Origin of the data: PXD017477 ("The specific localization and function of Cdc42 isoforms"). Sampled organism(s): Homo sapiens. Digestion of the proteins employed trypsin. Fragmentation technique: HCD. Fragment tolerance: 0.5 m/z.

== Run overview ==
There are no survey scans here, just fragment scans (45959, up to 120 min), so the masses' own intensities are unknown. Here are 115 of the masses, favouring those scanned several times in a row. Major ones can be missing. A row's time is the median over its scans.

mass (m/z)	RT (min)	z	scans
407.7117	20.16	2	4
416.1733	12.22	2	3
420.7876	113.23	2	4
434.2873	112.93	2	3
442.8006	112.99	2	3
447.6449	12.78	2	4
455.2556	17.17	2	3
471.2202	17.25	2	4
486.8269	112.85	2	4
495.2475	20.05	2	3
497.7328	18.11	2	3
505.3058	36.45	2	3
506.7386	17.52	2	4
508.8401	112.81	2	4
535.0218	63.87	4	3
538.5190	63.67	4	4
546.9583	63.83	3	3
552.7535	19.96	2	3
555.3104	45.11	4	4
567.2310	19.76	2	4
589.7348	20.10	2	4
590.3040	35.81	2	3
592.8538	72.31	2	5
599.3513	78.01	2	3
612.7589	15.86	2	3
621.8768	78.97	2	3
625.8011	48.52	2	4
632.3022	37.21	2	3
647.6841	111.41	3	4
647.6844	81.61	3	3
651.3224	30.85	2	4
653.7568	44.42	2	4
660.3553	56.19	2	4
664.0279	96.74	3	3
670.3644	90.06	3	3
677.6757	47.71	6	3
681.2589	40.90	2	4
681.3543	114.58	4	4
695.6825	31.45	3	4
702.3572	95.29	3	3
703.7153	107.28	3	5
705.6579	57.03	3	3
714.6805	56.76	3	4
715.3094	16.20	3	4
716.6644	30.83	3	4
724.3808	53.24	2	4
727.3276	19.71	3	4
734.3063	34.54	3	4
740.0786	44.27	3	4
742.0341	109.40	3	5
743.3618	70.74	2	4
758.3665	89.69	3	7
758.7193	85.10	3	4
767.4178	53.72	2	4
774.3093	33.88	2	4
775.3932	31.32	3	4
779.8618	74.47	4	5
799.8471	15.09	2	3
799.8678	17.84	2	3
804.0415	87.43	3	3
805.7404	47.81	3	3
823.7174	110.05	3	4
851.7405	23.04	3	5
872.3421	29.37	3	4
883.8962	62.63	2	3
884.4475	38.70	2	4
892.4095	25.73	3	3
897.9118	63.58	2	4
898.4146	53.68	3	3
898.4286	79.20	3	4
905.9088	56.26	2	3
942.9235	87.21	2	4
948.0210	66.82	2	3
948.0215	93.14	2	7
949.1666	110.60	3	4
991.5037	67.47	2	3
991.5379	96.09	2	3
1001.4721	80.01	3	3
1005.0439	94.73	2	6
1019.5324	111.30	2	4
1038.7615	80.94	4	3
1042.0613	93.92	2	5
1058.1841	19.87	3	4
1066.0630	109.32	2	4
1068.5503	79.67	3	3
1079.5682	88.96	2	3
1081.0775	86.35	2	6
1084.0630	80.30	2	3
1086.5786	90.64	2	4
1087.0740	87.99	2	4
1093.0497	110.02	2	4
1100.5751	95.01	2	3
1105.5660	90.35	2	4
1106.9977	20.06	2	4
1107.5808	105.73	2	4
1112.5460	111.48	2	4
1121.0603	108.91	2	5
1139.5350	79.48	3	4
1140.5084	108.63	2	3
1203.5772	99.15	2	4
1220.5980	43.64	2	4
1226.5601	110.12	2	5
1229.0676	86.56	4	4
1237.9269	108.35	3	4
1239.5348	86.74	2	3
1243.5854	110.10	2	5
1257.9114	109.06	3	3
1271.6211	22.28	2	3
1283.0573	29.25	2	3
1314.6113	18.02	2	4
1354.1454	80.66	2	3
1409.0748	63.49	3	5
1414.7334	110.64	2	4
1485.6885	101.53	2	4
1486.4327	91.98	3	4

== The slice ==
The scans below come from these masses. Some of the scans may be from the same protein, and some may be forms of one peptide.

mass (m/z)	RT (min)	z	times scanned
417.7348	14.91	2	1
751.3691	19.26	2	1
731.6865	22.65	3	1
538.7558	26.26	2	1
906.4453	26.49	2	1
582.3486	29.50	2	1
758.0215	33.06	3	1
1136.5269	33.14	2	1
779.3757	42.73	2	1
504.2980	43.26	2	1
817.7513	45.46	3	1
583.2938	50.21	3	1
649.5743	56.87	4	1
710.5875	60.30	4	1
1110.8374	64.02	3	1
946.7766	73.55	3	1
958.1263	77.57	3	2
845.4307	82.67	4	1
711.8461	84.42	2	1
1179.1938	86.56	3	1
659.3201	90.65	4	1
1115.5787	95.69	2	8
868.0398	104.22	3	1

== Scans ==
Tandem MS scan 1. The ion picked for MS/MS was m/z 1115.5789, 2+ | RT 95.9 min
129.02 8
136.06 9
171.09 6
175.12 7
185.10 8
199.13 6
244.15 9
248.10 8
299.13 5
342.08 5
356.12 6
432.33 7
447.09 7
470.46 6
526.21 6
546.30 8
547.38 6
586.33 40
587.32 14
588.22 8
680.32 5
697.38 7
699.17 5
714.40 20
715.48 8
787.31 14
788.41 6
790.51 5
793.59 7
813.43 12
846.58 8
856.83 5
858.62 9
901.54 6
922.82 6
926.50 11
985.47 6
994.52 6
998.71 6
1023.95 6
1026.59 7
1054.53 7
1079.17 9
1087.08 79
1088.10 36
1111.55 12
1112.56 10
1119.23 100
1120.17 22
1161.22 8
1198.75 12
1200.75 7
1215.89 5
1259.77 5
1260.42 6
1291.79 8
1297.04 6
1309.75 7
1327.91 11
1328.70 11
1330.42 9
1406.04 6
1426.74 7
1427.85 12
Peak labels: nothing assigned
Candidate peptides: no confident match

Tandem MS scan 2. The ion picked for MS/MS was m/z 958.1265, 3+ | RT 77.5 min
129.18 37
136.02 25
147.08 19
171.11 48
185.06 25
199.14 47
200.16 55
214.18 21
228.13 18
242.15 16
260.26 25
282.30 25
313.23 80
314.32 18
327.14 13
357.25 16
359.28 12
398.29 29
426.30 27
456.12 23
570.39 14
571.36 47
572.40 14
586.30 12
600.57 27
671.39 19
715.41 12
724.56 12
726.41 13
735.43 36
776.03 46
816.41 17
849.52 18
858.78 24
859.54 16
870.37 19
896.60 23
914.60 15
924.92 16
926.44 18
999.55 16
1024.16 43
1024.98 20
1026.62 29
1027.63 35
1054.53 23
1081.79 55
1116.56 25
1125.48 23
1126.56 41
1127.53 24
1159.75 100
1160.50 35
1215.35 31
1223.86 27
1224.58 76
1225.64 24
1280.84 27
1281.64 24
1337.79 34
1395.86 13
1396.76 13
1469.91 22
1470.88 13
Peak labels: 147.08 [y1], 260.26 [y2], 359.28 [y3], 600.57 [y5], 715.41 [y6], 1116.56 [y10], 858.78 [y16++], 1024.16 [y19++], 1081.79 [y20++], 1159.75 [y22++], 816.41 [y23+++], 1280.84 [y24++], 1337.79 [y25++], 199.14 [b2], 313.23 [b3], 426.30 [b4], 129.18 [y1-H2O], 242.15 [y2-H2O], 171.11 [a2], 398.29 [a4]
Candidate peptides: {"VVNIEGVDS[-18.0106]NM[+15.9949]CCGTHVSNLSDLQVIK": 0.20, "VVNIEGVDSNM[+15.9949]CCGT[-18.0106]HVSNLSDLQVIK": 0.10}
Protein: Alanyl-tRNA editing protein Aarsd1 (AARSD1, Q9BTE6), if the peptide is right

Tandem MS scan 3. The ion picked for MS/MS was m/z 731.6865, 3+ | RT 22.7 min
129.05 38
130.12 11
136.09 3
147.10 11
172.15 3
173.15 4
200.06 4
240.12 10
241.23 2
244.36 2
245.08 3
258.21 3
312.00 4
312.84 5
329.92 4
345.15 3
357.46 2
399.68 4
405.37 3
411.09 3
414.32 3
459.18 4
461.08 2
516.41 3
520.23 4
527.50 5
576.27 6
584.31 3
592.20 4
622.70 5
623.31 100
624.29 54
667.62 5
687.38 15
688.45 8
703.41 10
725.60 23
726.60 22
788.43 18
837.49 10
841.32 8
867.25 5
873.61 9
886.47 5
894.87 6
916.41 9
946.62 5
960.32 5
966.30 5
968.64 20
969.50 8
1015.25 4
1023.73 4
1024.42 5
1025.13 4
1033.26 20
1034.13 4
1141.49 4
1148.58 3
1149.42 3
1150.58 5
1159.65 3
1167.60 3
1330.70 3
Peak labels: 147.10 [y1], 687.38 [y6], 788.43 [y7], 916.41 [y8], 527.50 [y9++], 1167.60 [y10], 584.31 [y10++], 1330.70 [y11], 837.49 [y14++], 894.87 [y15++], 968.64 [y16++], 1033.26 [y17++], 258.21 [b2], 405.37 [b3], 520.23 [b4], 703.41 [b11++], 129.05 [y1-H2O], 240.12 [b2-H2O], 725.60 [precursor-H2O+++], 136.09 [Imm-Y], 688.45 [y6 13C]
Candidate peptides: {"KEFDEDVYNHKTPESNIK": 0.99}
Protein: Elongator complex protein 4 (ELP4, Q96EB1)

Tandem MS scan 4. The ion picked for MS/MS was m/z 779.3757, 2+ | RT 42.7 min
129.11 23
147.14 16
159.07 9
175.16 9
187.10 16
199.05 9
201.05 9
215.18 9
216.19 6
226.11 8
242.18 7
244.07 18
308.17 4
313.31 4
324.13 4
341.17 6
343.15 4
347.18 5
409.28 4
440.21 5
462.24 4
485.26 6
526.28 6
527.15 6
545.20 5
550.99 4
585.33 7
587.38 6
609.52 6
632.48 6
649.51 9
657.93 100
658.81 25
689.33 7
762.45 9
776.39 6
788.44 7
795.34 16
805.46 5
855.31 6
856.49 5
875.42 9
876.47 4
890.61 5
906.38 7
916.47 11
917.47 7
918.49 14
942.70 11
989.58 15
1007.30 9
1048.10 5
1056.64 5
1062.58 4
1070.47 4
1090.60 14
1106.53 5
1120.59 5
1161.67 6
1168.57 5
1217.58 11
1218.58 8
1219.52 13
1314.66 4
Peak labels: 147.14 [y1], 347.18 [y3], 788.44 [y7], 875.42 [y8], 989.58 [y9], 1120.59 [y10], 1217.58 [y11], 609.52 [y11++], 1314.66 [y12], 657.93 [y12++], 244.07 [b2], 341.17 [b3], 129.11 [y1-H2O], 226.11 [b2-H2O], 324.13 [b3-NH3], 1070.47 [a10], 876.47 [y8 13C], 1218.58 [y11 13C]
Candidate peptides: {"ENPPMNSPCQITVK": 0.90}
Protein: Ubiquitin carboxyl-terminal hydrolase 16 (USP16, Q9Y5T5)

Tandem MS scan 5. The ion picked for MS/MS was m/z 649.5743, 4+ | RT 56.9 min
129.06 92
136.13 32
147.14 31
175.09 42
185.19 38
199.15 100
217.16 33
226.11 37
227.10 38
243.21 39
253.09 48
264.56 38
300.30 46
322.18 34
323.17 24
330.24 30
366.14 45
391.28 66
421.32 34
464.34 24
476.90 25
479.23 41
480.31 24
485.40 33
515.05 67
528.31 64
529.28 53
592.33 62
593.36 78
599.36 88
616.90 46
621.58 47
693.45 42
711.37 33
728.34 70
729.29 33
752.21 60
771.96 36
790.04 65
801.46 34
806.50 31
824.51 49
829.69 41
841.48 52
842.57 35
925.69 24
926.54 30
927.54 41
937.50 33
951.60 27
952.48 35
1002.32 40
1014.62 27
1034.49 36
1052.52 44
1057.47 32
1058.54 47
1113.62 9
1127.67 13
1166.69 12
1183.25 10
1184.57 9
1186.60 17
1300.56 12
Peak labels: 175.09 [y1], 391.28 [y3], 528.31 [y4], 599.36 [y5], 728.34 [y6], 841.48 [y7], 1057.47 [y9], 1186.60 [y10], 1300.56 [y11], 771.96 [y13++], 515.05 [y13+++], 829.69 [y14++], 951.60 [y16++], 1002.32 [y17++], 1058.54 [y18++], 1184.57 [y20++], 479.23 [b4], 592.33 [b5], 693.45 [b6], 824.51 [b7], 937.50 [b8], 1052.52 [b9], 1166.69 [b10], 806.50 [b7-H2O], 199.15 [a2], 476.90 [y12+++ or y8-H2O++], 1034.49 [b18++ or b9-H2O], 729.29 [y6 13C], 842.57 [y7 13C]
Candidate peptides: {"ILDHLTMIDNKNESELEAHLCR picked at isotope +1": 0.90}
Protein: Cytoskeleton-associated protein 5 (CKAP5, Q14008)

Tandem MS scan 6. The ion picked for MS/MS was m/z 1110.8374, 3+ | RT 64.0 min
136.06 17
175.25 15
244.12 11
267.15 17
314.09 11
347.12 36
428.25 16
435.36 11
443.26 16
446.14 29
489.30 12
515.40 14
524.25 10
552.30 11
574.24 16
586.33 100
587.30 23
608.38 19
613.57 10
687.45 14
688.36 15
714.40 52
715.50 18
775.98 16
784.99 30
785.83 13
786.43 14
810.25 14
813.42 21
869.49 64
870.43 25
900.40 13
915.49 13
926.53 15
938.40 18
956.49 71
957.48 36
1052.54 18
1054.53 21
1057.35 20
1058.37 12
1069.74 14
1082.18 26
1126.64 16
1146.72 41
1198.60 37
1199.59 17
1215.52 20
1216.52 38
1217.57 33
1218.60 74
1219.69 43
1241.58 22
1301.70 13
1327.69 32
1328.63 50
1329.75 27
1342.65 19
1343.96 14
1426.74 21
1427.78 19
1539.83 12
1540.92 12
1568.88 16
Peak labels: 244.12 [y2], 428.25 [y4], 515.40 [y5], 586.33 [y6], 869.49 [y9], 435.36 [y9++], 956.49 [y10], 1069.74 [y11], 1126.64 [y12], 1241.58 [y13], 1342.65 [y14], 1568.88 [y16], 784.99 [y16++], 267.15 [b2], 552.30 [b4], 810.25 [b7], 938.40 [b8], 1215.52 [b10], 608.38 [b10++], 1328.63 [b11], 775.98 [y16-H2O++], 1198.60 [b10-NH3], 524.25 [a4], 1052.54 [b9 or y11-NH3], 136.06 [Imm-Y], 587.30 [y6 13C], 870.43 [y9 13C], 957.48 [y10 13C], 1199.59 [b10-NH3 13C], 1329.75 [b11 13C]
Candidate peptides: {"HEVWGSNQNYICNTDPETDGLSPSVASPSPK picked at isotope +1": 0.60, "HEVWGSNQNYICN[+0.9840]TDPETDGLSPSVASPSPK": 0.25}
Protein: NEDD4-binding protein 1 (N4BP1, O75113)

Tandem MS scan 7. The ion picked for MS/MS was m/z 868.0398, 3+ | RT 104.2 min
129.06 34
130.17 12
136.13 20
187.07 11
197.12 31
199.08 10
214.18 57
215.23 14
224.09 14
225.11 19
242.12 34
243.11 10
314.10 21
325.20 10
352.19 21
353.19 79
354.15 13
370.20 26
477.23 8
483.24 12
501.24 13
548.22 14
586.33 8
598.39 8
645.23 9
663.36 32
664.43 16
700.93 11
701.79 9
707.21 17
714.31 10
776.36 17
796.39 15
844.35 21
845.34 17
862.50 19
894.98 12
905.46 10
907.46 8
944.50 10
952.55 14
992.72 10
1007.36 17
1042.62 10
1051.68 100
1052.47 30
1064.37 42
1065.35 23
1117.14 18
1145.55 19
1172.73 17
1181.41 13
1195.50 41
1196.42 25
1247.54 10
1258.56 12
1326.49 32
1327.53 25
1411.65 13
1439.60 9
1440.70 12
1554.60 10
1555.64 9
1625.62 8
Peak labels: nothing assigned
Candidate peptides: unidentified

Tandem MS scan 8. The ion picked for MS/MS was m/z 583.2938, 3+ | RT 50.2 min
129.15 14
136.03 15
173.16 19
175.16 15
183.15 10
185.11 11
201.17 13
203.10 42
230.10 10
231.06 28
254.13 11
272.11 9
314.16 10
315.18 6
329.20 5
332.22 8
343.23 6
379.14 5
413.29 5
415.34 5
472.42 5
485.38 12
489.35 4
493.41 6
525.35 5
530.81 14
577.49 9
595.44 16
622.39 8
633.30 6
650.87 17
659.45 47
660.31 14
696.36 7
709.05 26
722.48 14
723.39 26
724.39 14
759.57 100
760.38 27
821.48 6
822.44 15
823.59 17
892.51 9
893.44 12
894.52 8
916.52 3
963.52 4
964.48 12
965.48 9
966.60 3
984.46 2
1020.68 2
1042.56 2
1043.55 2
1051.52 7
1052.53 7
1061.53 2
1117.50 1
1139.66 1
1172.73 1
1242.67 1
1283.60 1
Peak labels: 175.16 [y1], 472.42 [y4], 379.14 [y6++], 530.81 [y9++], 595.44 [y10++], 659.45 [y11++], 709.05 [y12++], 759.57 [y13++], 231.06 [b2], 332.22 [b3], 314.16 [b3-H2O], 413.29 [b4-H2O], 203.10 [a2], 577.49 [precursor-H2O+++]
Candidate peptides: {"TETVQEACERELALR": 0.90}
Protein: DNA fragmentation factor subunit alpha (DFFA, O00273)

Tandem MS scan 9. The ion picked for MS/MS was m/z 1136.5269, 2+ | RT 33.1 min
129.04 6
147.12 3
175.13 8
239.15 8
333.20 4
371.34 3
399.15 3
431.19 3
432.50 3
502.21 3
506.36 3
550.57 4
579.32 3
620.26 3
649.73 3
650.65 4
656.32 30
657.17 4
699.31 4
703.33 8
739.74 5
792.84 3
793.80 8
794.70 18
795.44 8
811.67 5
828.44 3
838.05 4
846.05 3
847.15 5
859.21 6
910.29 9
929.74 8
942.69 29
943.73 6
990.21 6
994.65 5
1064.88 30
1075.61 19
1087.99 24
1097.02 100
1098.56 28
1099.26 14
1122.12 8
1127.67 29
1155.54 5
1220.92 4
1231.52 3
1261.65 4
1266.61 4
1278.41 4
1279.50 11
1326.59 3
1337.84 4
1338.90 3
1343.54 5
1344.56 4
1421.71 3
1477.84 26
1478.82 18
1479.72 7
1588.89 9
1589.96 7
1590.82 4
Peak labels: 175.13 [y1], 703.33 [y7], 1155.54 [y11], 656.32 [y12++], 942.69 [y18++], 1343.54 [b12], 371.34 [b3-H2O], 828.44 [b8-H2O], 1099.26 [b10-H2O], 1326.59 [b12-NH3], 1127.67 [precursor-H2O++], 1344.56 [b12 13C]
Candidate peptides: {"SWDSSSPVDRPEPEAASPTTR": 0.90}
Protein: Zinc finger C3HC-type protein 1 (ZC3HC1, Q86WB0)

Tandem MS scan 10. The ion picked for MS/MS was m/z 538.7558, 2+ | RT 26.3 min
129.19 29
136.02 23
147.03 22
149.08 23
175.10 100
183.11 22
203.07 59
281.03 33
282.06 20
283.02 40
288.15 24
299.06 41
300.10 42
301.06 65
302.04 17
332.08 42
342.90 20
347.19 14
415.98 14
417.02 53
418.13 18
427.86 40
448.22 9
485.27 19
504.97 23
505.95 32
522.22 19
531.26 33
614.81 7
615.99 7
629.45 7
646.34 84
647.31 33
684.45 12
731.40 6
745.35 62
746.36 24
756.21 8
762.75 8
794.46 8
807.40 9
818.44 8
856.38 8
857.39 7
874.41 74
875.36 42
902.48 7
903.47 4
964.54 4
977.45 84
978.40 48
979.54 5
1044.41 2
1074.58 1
Peak labels: 288.15 [y2], 417.02 [y3], 531.26 [y4], 646.34 [y5], 745.35 [y6], 874.41 [y7], 977.45 [y8], 203.07 [b2], 332.08 [b3], 902.48 [b8], 856.38 [y7-H2O], 175.10 [y1 or a2], 418.13 [y3 13C], 647.31 [y5 13C], 746.36 [y6 13C], 875.36 [y7 13C], 903.47 [b8 13C], 978.40 [y8 13C]
Candidate peptides: {"VCEVDNELR": 0.90}
Protein: Deoxynucleoside triphosphate triphosphohydrolase SAMHD1 (SAMHD1, Q9Y3Z3)

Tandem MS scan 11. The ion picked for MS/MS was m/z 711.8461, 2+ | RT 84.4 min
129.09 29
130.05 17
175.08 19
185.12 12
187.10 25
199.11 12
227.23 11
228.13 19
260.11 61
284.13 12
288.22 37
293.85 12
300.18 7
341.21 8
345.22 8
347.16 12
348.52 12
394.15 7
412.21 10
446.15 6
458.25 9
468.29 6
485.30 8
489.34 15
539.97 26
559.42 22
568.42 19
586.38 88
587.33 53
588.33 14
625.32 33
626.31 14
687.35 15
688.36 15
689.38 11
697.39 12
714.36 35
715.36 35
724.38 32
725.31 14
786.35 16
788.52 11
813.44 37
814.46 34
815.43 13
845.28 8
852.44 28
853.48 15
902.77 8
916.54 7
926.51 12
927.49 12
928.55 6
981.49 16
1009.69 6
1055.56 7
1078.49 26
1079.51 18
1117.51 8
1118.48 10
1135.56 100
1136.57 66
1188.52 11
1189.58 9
Peak labels: 175.08 [y1], 288.22 [y2], 625.32 [y5], 724.38 [y6], 852.44 [y7], 981.49 [y8], 1078.49 [y9], 539.97 [y9++], 1135.56 [y10], 568.42 [y10++], 345.22 [b3], 1118.48 [b10-NH3], 260.11 [a2], 1117.51 [b10-H2O or y10-H2O], 626.31 [y5 13C], 725.31 [y6 13C], 853.48 [y7 13C], 1079.51 [y9 13C], 1136.57 [y10 13C]
Candidate peptides: {"TWGPEQVCSFLR": 0.90}
Protein: Deoxynucleoside triphosphate triphosphohydrolase SAMHD1 (SAMHD1, Q9Y3Z3)

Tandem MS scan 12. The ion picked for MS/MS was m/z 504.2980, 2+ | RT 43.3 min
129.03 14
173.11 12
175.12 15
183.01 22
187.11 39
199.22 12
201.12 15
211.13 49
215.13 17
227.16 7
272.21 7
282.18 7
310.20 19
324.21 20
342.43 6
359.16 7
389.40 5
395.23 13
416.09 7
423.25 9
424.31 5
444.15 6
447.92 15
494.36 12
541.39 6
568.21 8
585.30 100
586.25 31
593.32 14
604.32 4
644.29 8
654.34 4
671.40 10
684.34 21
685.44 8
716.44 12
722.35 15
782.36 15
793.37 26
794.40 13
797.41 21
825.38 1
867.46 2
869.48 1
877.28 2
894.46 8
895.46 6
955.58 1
Peak labels: 175.12 [y1], 272.21 [y2], 359.16 [y3], 585.30 [y5], 684.34 [y6], 797.41 [y7], 894.46 [y8], 447.92 [y8++], 211.13 [b2], 324.21 [b3], 423.25 [b4], 568.21 [y5-NH3], 183.01 [a2], 586.25 [y5 13C], 685.44 [y6 13C], 895.46 [y8 13C]
Candidate peptides: {"LPLVPESPR": 0.99}
Protein: Zinc finger C3HC-type protein 1 (ZC3HC1, Q86WB0)

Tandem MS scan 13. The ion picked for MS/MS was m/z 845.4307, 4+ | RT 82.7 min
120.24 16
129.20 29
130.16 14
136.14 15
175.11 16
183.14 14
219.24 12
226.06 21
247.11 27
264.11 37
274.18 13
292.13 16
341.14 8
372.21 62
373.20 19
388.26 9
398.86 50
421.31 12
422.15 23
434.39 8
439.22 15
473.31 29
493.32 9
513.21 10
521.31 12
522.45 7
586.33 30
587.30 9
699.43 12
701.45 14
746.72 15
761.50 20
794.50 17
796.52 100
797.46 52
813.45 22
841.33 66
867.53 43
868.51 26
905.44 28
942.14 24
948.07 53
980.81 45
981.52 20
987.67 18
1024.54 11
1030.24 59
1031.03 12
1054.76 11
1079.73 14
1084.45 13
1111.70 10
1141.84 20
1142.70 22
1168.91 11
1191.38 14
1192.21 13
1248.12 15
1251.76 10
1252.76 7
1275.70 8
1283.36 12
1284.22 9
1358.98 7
Peak labels: 372.21 [y3], 473.31 [y4], 586.33 [y5], 699.43 [y6], 796.52 [y7], 398.86 [y7++], 867.53 [y8], 434.39 [y8++], 1079.73 [y10], 1251.76 [y12], 905.44 [y24+++], 948.07 [y25+++], 1030.24 [y27+++], 292.13 [b2], 439.22 [b3], 341.14 [y6-H2O++], 274.18 [b2-H2O], 422.15 [b3-NH3], 521.31 [b4-NH3], 1283.36 [b22-H2O++], 264.11 [a2], 980.81 [y9 or y26+++], 841.33 [precursor-H2O++++], 120.24 [Imm-F], 136.14 [Imm-Y], 373.20 [y3 13C], 587.30 [y5 13C], 797.46 [y7 13C], 868.51 [y8 13C], 1252.76 [y12 13C]
Candidate peptides: {"QYFVQWCADRNFTKPQDGDVIAPLITPQK": 0.90}
Protein: Deoxynucleoside triphosphate triphosphohydrolase SAMHD1 (SAMHD1, Q9Y3Z3)

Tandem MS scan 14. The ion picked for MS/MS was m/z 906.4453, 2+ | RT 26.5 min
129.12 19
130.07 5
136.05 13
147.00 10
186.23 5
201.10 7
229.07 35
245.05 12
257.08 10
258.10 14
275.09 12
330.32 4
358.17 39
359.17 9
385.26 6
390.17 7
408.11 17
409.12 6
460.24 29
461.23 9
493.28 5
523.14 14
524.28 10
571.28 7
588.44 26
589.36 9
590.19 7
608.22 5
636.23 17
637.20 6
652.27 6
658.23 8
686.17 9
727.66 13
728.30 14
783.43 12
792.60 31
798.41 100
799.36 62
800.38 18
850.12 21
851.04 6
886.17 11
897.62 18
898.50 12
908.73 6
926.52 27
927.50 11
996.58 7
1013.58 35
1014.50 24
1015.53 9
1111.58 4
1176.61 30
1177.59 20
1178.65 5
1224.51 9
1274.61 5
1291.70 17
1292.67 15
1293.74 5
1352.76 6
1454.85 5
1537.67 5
Peak labels: 147.00 [y1], 275.09 [y2], 460.24 [y4], 588.44 [y5], 798.41 [y7], 926.52 [y8], 1013.58 [y9], 1176.61 [y10], 1291.70 [y11], 1454.85 [y12], 792.60 [y13++], 850.12 [y14++], 229.07 [b2], 358.17 [b3], 636.23 [b5], 1111.58 [b9], 1224.51 [b10], 1352.76 [b11], 1537.67 [b13], 129.12 [y1-H2O], 257.08 [y2-H2O], 258.10 [y2-NH3], 385.26 [y3-H2O], 571.28 [y5-NH3], 1274.61 [y11-NH3], 783.43 [y13-H2O++], 201.10 [a2], 493.28 [a4], 608.22 [a5], 897.62 [precursor-H2O++], 136.05 [Imm-Y], 359.17 [b3 13C], 461.23 [y4 13C], 589.36 [y5 13C], 637.20 [b5 13C], 927.50 [y8 13C], 1177.59 [y10 13C], 1292.67 [y11 13C]
Candidate peptides: {"IDEYDYSKPIQGQQK": 0.99}
Protein: Succinate dehydrogenase [ubiquinone] flavoprotein subunit, mitochondrial (SDHA, P31040)

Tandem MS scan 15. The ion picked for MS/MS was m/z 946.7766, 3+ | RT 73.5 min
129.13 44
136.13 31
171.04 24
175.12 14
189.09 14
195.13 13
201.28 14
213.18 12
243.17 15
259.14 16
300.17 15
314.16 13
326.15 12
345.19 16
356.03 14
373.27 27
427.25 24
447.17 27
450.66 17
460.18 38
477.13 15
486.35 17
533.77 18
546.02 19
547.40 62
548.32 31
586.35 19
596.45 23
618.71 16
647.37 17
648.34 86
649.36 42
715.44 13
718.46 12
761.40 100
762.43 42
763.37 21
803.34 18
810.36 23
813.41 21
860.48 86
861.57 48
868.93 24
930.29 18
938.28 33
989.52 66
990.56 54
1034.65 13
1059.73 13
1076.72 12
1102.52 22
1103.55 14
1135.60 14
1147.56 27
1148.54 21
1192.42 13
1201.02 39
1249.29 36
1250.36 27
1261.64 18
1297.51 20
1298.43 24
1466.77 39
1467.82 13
Peak labels: 175.12 [y1], 373.27 [y3], 460.18 [y4], 547.40 [y5], 648.34 [y6], 761.40 [y7], 860.48 [y8], 989.52 [y9], 1102.52 [y10], 189.09 [b2], 447.17 [b4], 1147.56 [b10], 868.93 [b15++], 259.14 [y2-NH3], 171.04 [b2-H2O], 300.17 [b3-H2O], 649.36 [y6 13C], 762.43 [y7 13C], 861.57 [y8 13C], 1103.55 [y10 13C], 1148.54 [b10 13C]
Candidate peptides: {"STEEVDMKNINMDNDLEVLTSSPTR": 0.99}
Protein: Ubiquitin carboxyl-terminal hydrolase 16 (USP16, Q9Y5T5)

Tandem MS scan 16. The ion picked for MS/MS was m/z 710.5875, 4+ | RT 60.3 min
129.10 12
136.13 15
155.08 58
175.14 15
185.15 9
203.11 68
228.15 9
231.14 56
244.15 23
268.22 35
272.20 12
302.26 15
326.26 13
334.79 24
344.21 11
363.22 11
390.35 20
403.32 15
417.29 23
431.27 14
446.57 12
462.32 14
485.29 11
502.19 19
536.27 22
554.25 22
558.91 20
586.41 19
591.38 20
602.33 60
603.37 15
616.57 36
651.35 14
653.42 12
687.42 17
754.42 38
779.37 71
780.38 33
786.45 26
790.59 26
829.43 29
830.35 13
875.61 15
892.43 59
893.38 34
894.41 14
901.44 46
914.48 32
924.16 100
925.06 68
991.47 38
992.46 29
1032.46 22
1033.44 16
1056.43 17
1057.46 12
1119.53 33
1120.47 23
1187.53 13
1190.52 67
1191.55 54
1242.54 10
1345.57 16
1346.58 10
Peak labels: 175.14 [y1], 417.29 [y4], 554.25 [y5], 653.42 [y6], 914.48 [y9], 1056.43 [y11], 1242.54 [y13], 1345.57 [y14], 790.59 [y16++], 875.61 [y18++], 924.16 [y19++], 616.57 [y19+++], 536.27 [b5], 651.35 [b6], 326.26 [b6++], 779.37 [b7], 390.35 [b7++], 892.43 [b8], 991.47 [b9], 272.20 [y2-NH3], 136.13 [Imm-Y], 780.38 [b7 13C], 893.38 [b8 13C], 992.46 [b9 13C], 1057.46 [y11 13C], 1346.58 [y14 13C]
Candidate peptides: {"HVNGQDQIVPGLYACGEAACASVHGANR picked at isotope +2": 0.90}
Protein: Succinate dehydrogenase [ubiquinone] flavoprotein subunit, mitochondrial (SDHA, P31040)

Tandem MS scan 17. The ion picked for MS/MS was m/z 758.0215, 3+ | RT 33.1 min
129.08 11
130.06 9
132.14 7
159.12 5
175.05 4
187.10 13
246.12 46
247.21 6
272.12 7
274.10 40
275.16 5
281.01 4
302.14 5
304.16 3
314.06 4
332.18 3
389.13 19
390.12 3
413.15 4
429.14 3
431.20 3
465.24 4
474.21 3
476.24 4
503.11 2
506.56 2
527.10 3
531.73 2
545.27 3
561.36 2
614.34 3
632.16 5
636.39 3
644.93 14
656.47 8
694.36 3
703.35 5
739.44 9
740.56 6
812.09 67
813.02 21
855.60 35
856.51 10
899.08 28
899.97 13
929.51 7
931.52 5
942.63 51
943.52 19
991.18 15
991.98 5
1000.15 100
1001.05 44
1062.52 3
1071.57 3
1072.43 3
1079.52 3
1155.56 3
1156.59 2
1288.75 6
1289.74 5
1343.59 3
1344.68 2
The same neutral mass as scan 9, in a different charge state and at about the same time. The peaks in common include that scan's b12, y1, y7, y11, y12++ and y18++.
Peak labels: 175.05 [y1], 474.21 [y4], 561.36 [y5], 703.35 [y7], 929.51 [y9], 465.24 [y9++], 1155.56 [y11], 656.47 [y12++], 812.09 [y15++], 855.60 [y16++], 899.08 [y17++], 942.63 [y18++], 1000.15 [y19++], 274.10 [b2], 389.13 [b3], 476.24 [b4], 1343.59 [b12], 614.34 [y6-H2O], 991.18 [y19-H2O++], 545.27 [b5-H2O], 246.12 [a2], 159.12 [Imm-W], 390.12 [b3 13C], 1156.59 [y11 13C], 1344.68 [b12 13C]
Candidate peptides: {"SWDSSSPVDRPEPEAASPTTR": 0.99}
Protein: Zinc finger C3HC-type protein 1 (ZC3HC1, Q86WB0)

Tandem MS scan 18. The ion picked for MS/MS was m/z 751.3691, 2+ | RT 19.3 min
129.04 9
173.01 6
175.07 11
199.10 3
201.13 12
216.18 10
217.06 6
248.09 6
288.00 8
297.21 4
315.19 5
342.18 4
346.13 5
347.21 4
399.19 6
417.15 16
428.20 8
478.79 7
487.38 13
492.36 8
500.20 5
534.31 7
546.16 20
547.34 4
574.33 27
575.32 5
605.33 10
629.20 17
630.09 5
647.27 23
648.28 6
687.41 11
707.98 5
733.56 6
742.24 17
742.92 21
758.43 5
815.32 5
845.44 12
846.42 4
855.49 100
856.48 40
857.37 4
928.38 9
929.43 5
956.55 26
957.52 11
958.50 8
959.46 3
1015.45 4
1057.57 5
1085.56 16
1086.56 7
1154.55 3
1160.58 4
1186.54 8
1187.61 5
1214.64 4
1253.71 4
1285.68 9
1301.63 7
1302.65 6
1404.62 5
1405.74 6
Peak labels: 175.07 [y1], 487.38 [y4], 574.33 [y5], 687.41 [y6], 758.43 [y7], 855.49 [y8], 428.20 [y8++], 956.55 [y9], 478.79 [y9++], 1085.56 [y10], 1214.64 [y11], 1301.63 [y12], 1404.62 [y13], 201.13 [b2], 288.00 [b3], 417.15 [b4], 546.16 [b5], 647.27 [b6], 815.32 [b8], 928.38 [b9], 1015.45 [b10], 534.31 [y10-H2O++], 399.19 [b4-H2O], 629.20 [b6-H2O], 173.01 [a2], 742.24 [precursor-H2O++], 547.34 [b5 13C], 575.32 [y5 13C], 630.09 [b6-H2O 13C], 648.28 [b6 13C], 856.48 [y8 13C], 929.43 [b9 13C], 957.52 [y9 13C], 1086.56 [y10 13C], 1302.65 [y12 13C]
Candidate peptides: {"PCSEETPAISPSKR": 0.90}
Protein: a variant or close relative of Deoxyuridine 5'-triphosphate nucleotidohydrolase, mitochondrial (DUT, P33316)

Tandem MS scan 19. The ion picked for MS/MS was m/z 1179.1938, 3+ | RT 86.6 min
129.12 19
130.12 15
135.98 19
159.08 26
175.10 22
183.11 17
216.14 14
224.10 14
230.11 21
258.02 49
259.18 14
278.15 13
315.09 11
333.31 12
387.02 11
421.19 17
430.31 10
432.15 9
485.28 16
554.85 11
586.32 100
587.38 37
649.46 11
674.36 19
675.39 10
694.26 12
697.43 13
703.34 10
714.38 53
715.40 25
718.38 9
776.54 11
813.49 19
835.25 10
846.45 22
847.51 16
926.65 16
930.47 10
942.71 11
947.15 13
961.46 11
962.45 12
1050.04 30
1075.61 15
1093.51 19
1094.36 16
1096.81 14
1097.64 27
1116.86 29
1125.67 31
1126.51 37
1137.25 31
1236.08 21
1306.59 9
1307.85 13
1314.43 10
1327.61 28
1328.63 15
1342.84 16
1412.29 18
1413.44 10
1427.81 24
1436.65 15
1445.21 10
Peak labels: 333.31 [y2], 846.45 [y8], 961.46 [y9], 1306.59 [y12], 703.34 [y13++], 942.71 [y17++], 1050.04 [y19++], 1314.43 [y24++], 1342.84 [y25++], 258.02 [b2], 421.19 [b3], 1137.25 [b11], 1436.65 [b13], 129.12 [y1-H2O], 315.09 [y2-H2O], 1097.64 [y20-H2O++], 230.11 [a2], 135.98 [Imm-Y], 159.08 [Imm-W]
Candidate peptides: {"WAYNNSDGGTAWISQESFDVDETDSGAGLKWK picked at isotope +1": 0.65, "WAYN(+0.98)NSDGGTAWISQESFDVDETDSGAGLKWK": 0.05, "WAYNN(+0.98)SDGGTAWISQESFDVDETDSGAGLKWK": 0.05}
Protein: DNA fragmentation factor subunit alpha (DFFA, O00273), if the peptide is right

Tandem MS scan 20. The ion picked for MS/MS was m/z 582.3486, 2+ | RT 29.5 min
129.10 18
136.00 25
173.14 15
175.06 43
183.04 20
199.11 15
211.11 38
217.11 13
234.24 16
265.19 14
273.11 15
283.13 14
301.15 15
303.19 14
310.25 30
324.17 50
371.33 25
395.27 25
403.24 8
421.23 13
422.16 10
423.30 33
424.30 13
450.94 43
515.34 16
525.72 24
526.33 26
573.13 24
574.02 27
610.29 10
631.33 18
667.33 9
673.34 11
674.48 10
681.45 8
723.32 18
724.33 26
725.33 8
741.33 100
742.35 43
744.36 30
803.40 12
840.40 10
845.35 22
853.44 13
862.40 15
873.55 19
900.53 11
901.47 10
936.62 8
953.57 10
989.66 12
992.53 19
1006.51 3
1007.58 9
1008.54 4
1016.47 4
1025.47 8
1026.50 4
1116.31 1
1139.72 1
Compared with scan 12, this peptide measures about 156.10 Da heavier. The peaks in common include scan 12's b2, b3, b4 and y1. Moved by the same mass, divided by the ion's charge: that scan's y3 to 515.34 (y4 here), y5 to 741.33 (y6 here), y6 to 840.40 (y7 here), y7 to 953.57 (y8 here), y8++ to 525.72 (y9++ here).
Peak labels: 175.06 [y1], 515.34 [y4], 741.33 [y6], 371.33 [y6++], 840.40 [y7], 953.57 [y8], 525.72 [y9++], 211.11 [b2], 324.17 [b3], 423.30 [b4], 989.66 [b9], 723.32 [y6-H2O], 724.33 [y6-NH3], 936.62 [y8-NH3], 631.33 [b6-H2O], 183.04 [a2], 395.27 [a4], 424.30 [b4 13C], 725.33 [y6-NH3 13C], 742.35 [y6 13C]
Candidate peptides: {"LPLVPESPRR": 0.99}
Protein: Zinc finger C3HC-type protein 1 (ZC3HC1, Q86WB0)

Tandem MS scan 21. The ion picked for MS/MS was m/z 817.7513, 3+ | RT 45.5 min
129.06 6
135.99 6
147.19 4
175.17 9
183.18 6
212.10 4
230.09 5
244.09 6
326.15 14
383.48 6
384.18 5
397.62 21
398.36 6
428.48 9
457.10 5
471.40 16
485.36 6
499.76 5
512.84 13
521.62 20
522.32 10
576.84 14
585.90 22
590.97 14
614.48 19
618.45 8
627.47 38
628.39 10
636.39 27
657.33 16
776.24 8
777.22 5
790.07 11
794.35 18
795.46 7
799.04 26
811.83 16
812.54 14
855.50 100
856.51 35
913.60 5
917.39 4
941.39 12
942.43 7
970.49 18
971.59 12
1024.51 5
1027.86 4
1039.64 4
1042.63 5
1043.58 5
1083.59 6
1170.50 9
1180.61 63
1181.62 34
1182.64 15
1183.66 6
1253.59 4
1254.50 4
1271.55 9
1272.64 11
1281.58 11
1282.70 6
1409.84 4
Peak labels: 175.17 [y1], 614.48 [y5], 855.50 [y8], 428.48 [y8++], 970.49 [y9], 1083.59 [y10], 1180.61 [y11], 590.97 [y11++], 1281.58 [y12], 1409.84 [y13], 657.33 [b6], 794.35 [b7], 397.62 [b7++], 941.39 [b8], 471.40 [b8++], 1042.63 [b9], 521.62 [b9++], 1170.50 [b10], 585.90 [b10++], 1271.55 [b11], 636.39 [b11++], 799.04 [b14++], 326.15 [b3-NH3], 1253.59 [b11-H2O], 627.47 [b11-H2O++], 790.07 [b14-H2O++], 129.06 [a1], 811.83 [precursor-H2O+++], 795.46 [b7 13C], 856.51 [y8 13C], 942.43 [b8 13C], 971.59 [y9 13C], 1181.62 [y11 13C], 1282.70 [y12 13C]
Candidate peptides: {"RGEQADHFTQTPLDPGSQVLVR": 0.99}
Protein: Alanyl-tRNA editing protein Aarsd1 (AARSD1, Q9BTE6)

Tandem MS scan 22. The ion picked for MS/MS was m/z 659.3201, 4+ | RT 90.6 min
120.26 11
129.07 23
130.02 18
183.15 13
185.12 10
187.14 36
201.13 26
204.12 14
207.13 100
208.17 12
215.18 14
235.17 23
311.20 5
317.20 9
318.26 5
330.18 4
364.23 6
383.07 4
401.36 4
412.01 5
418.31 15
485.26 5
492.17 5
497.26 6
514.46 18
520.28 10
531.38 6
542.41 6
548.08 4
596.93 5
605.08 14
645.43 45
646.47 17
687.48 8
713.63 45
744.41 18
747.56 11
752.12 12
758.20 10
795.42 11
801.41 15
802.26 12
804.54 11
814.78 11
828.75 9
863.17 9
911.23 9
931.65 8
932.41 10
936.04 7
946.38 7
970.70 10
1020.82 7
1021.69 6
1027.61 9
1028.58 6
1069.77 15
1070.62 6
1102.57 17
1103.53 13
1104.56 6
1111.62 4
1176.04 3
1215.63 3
Peak labels: 204.12 [y2], 317.20 [y3], 418.31 [y4], 531.38 [y5], 645.43 [y6], 744.41 [y7], 1027.61 [y9], 514.46 [y9++], 863.17 [y14++], 970.70 [y16++], 1069.77 [y18++], 713.63 [y18+++], 235.17 [b2], 497.26 [b4], 804.54 [b13++], 129.07 [y1-H2O], 187.14 [y2-NH3], 401.36 [y4-NH3], 364.23 [b3-H2O], 207.13 [a2], 646.47 [y6 13C], 1028.58 [y9 13C]
Candidate peptides: {"SFFDPTSQHRDWCPWVNITLGK": 0.90}
Protein: Zinc finger C3HC-type protein 1 (ZC3HC1, Q86WB0)

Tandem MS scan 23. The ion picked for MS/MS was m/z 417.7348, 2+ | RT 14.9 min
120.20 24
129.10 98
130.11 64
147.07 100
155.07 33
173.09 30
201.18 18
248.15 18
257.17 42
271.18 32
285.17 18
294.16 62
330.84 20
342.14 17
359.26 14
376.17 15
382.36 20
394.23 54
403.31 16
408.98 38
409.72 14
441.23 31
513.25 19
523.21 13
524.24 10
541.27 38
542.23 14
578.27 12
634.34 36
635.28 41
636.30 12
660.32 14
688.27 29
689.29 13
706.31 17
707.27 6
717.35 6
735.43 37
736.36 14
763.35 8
Peak labels: 147.07 [y1], 294.16 [y2], 578.27 [y4], 706.31 [y5], 763.35 [y6], 382.36 [y6++], 129.10 [b2], 257.17 [b3], 541.27 [b5], 271.18 [b5++], 688.27 [b6], 523.21 [b5-H2O], 513.25 [a5], 660.32 [a6], 408.98 [precursor-H2O++], 542.23 [b5 13C], 689.29 [b6 13C], 707.27 [y5 13C]
Candidate peptides: {"AGKQRM(+15.99)K": 0.99}
Protein: DNA damage-inducible transcript 3 protein (DDIT3, P35638)

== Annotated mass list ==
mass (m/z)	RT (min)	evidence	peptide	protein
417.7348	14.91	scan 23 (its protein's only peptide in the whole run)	AGKQRM(+15.99)K	DDIT3 (rests on one peptide)
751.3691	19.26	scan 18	PCSEETPAISPSKR	a variant or close relative of DUT
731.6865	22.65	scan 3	KEFDEDVYNHKTPESNIK	ELP4
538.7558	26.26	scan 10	VCEVDNELR	SAMHD1
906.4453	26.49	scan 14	IDEYDYSKPIQGQQK	SDHA
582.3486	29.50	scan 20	LPLVPESPRR	ZC3HC1
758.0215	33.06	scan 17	SWDSSSPVDRPEPEAASPTTR	ZC3HC1
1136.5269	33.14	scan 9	SWDSSSPVDRPEPEAASPTTR	ZC3HC1
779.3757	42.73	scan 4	ENPPMNSPCQITVK	USP16
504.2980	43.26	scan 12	LPLVPESPR	ZC3HC1
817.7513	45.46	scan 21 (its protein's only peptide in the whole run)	RGEQADHFTQTPLDPGSQVLVR	AARSD1 (rests on one peptide)
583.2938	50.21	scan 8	TETVQEACERELALR	DFFA
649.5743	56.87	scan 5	ILDHLTMIDNKNESELEAHLCR picked at isotope +1	CKAP5
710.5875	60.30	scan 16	HVNGQDQIVPGLYACGEAACASVHGANR picked at isotope +2	SDHA
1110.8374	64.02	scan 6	HEVWGSNQNYICNTDPETDGLSPSVASPSPK picked at isotope +1 (uncertain)	N4BP1
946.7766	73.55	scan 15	STEEVDMKNINMDNDLEVLTSSPTR	USP16
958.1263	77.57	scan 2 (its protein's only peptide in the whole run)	VVNIEGVDS[-18.0106]NM[+15.9949]CCGTHVSNLSDLQVIK (only a guess)	AARSD1, if the peptide is right (rests on one peptide)
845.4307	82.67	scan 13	QYFVQWCADRNFTKPQDGDVIAPLITPQK	SAMHD1
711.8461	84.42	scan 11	TWGPEQVCSFLR	SAMHD1
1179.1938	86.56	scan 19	WAYNNSDGGTAWISQESFDVDETDSGAGLKWK picked at isotope +1 (uncertain)	DFFA, if the peptide is right
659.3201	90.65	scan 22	SFFDPTSQHRDWCPWVNITLGK	ZC3HC1
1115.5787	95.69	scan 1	no label	-
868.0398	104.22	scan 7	no label	-

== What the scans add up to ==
- Scans 4 and 15: 2 peptides of Ubiquitin carboxyl-terminal hydrolase 16 (USP16, Q9Y5T5). These scans cover residues 183-196 and 531-555 of its 823 residues.
- Scans 9, 12, 17, 20 and 22: 4 peptides of Zinc finger C3HC-type protein 1 (ZC3HC1, Q86WB0). These scans cover residues 315-324, 354-374 and 417-438 of its 502 residues.
- Scans 10, 11 and 13: 3 peptides of Deoxynucleoside triphosphate triphosphohydrolase SAMHD1 (SAMHD1, Q9Y3Z3). These scans cover residues 44-55, 340-348 and 567-595 of its 626 residues.
- Scans 14 and 16: 2 peptides of Succinate dehydrogenase [ubiquinone] flavoprotein subunit, mitochondrial (SDHA, P31040). These scans cover residues 424-451 and 601-615 of its 664 residues.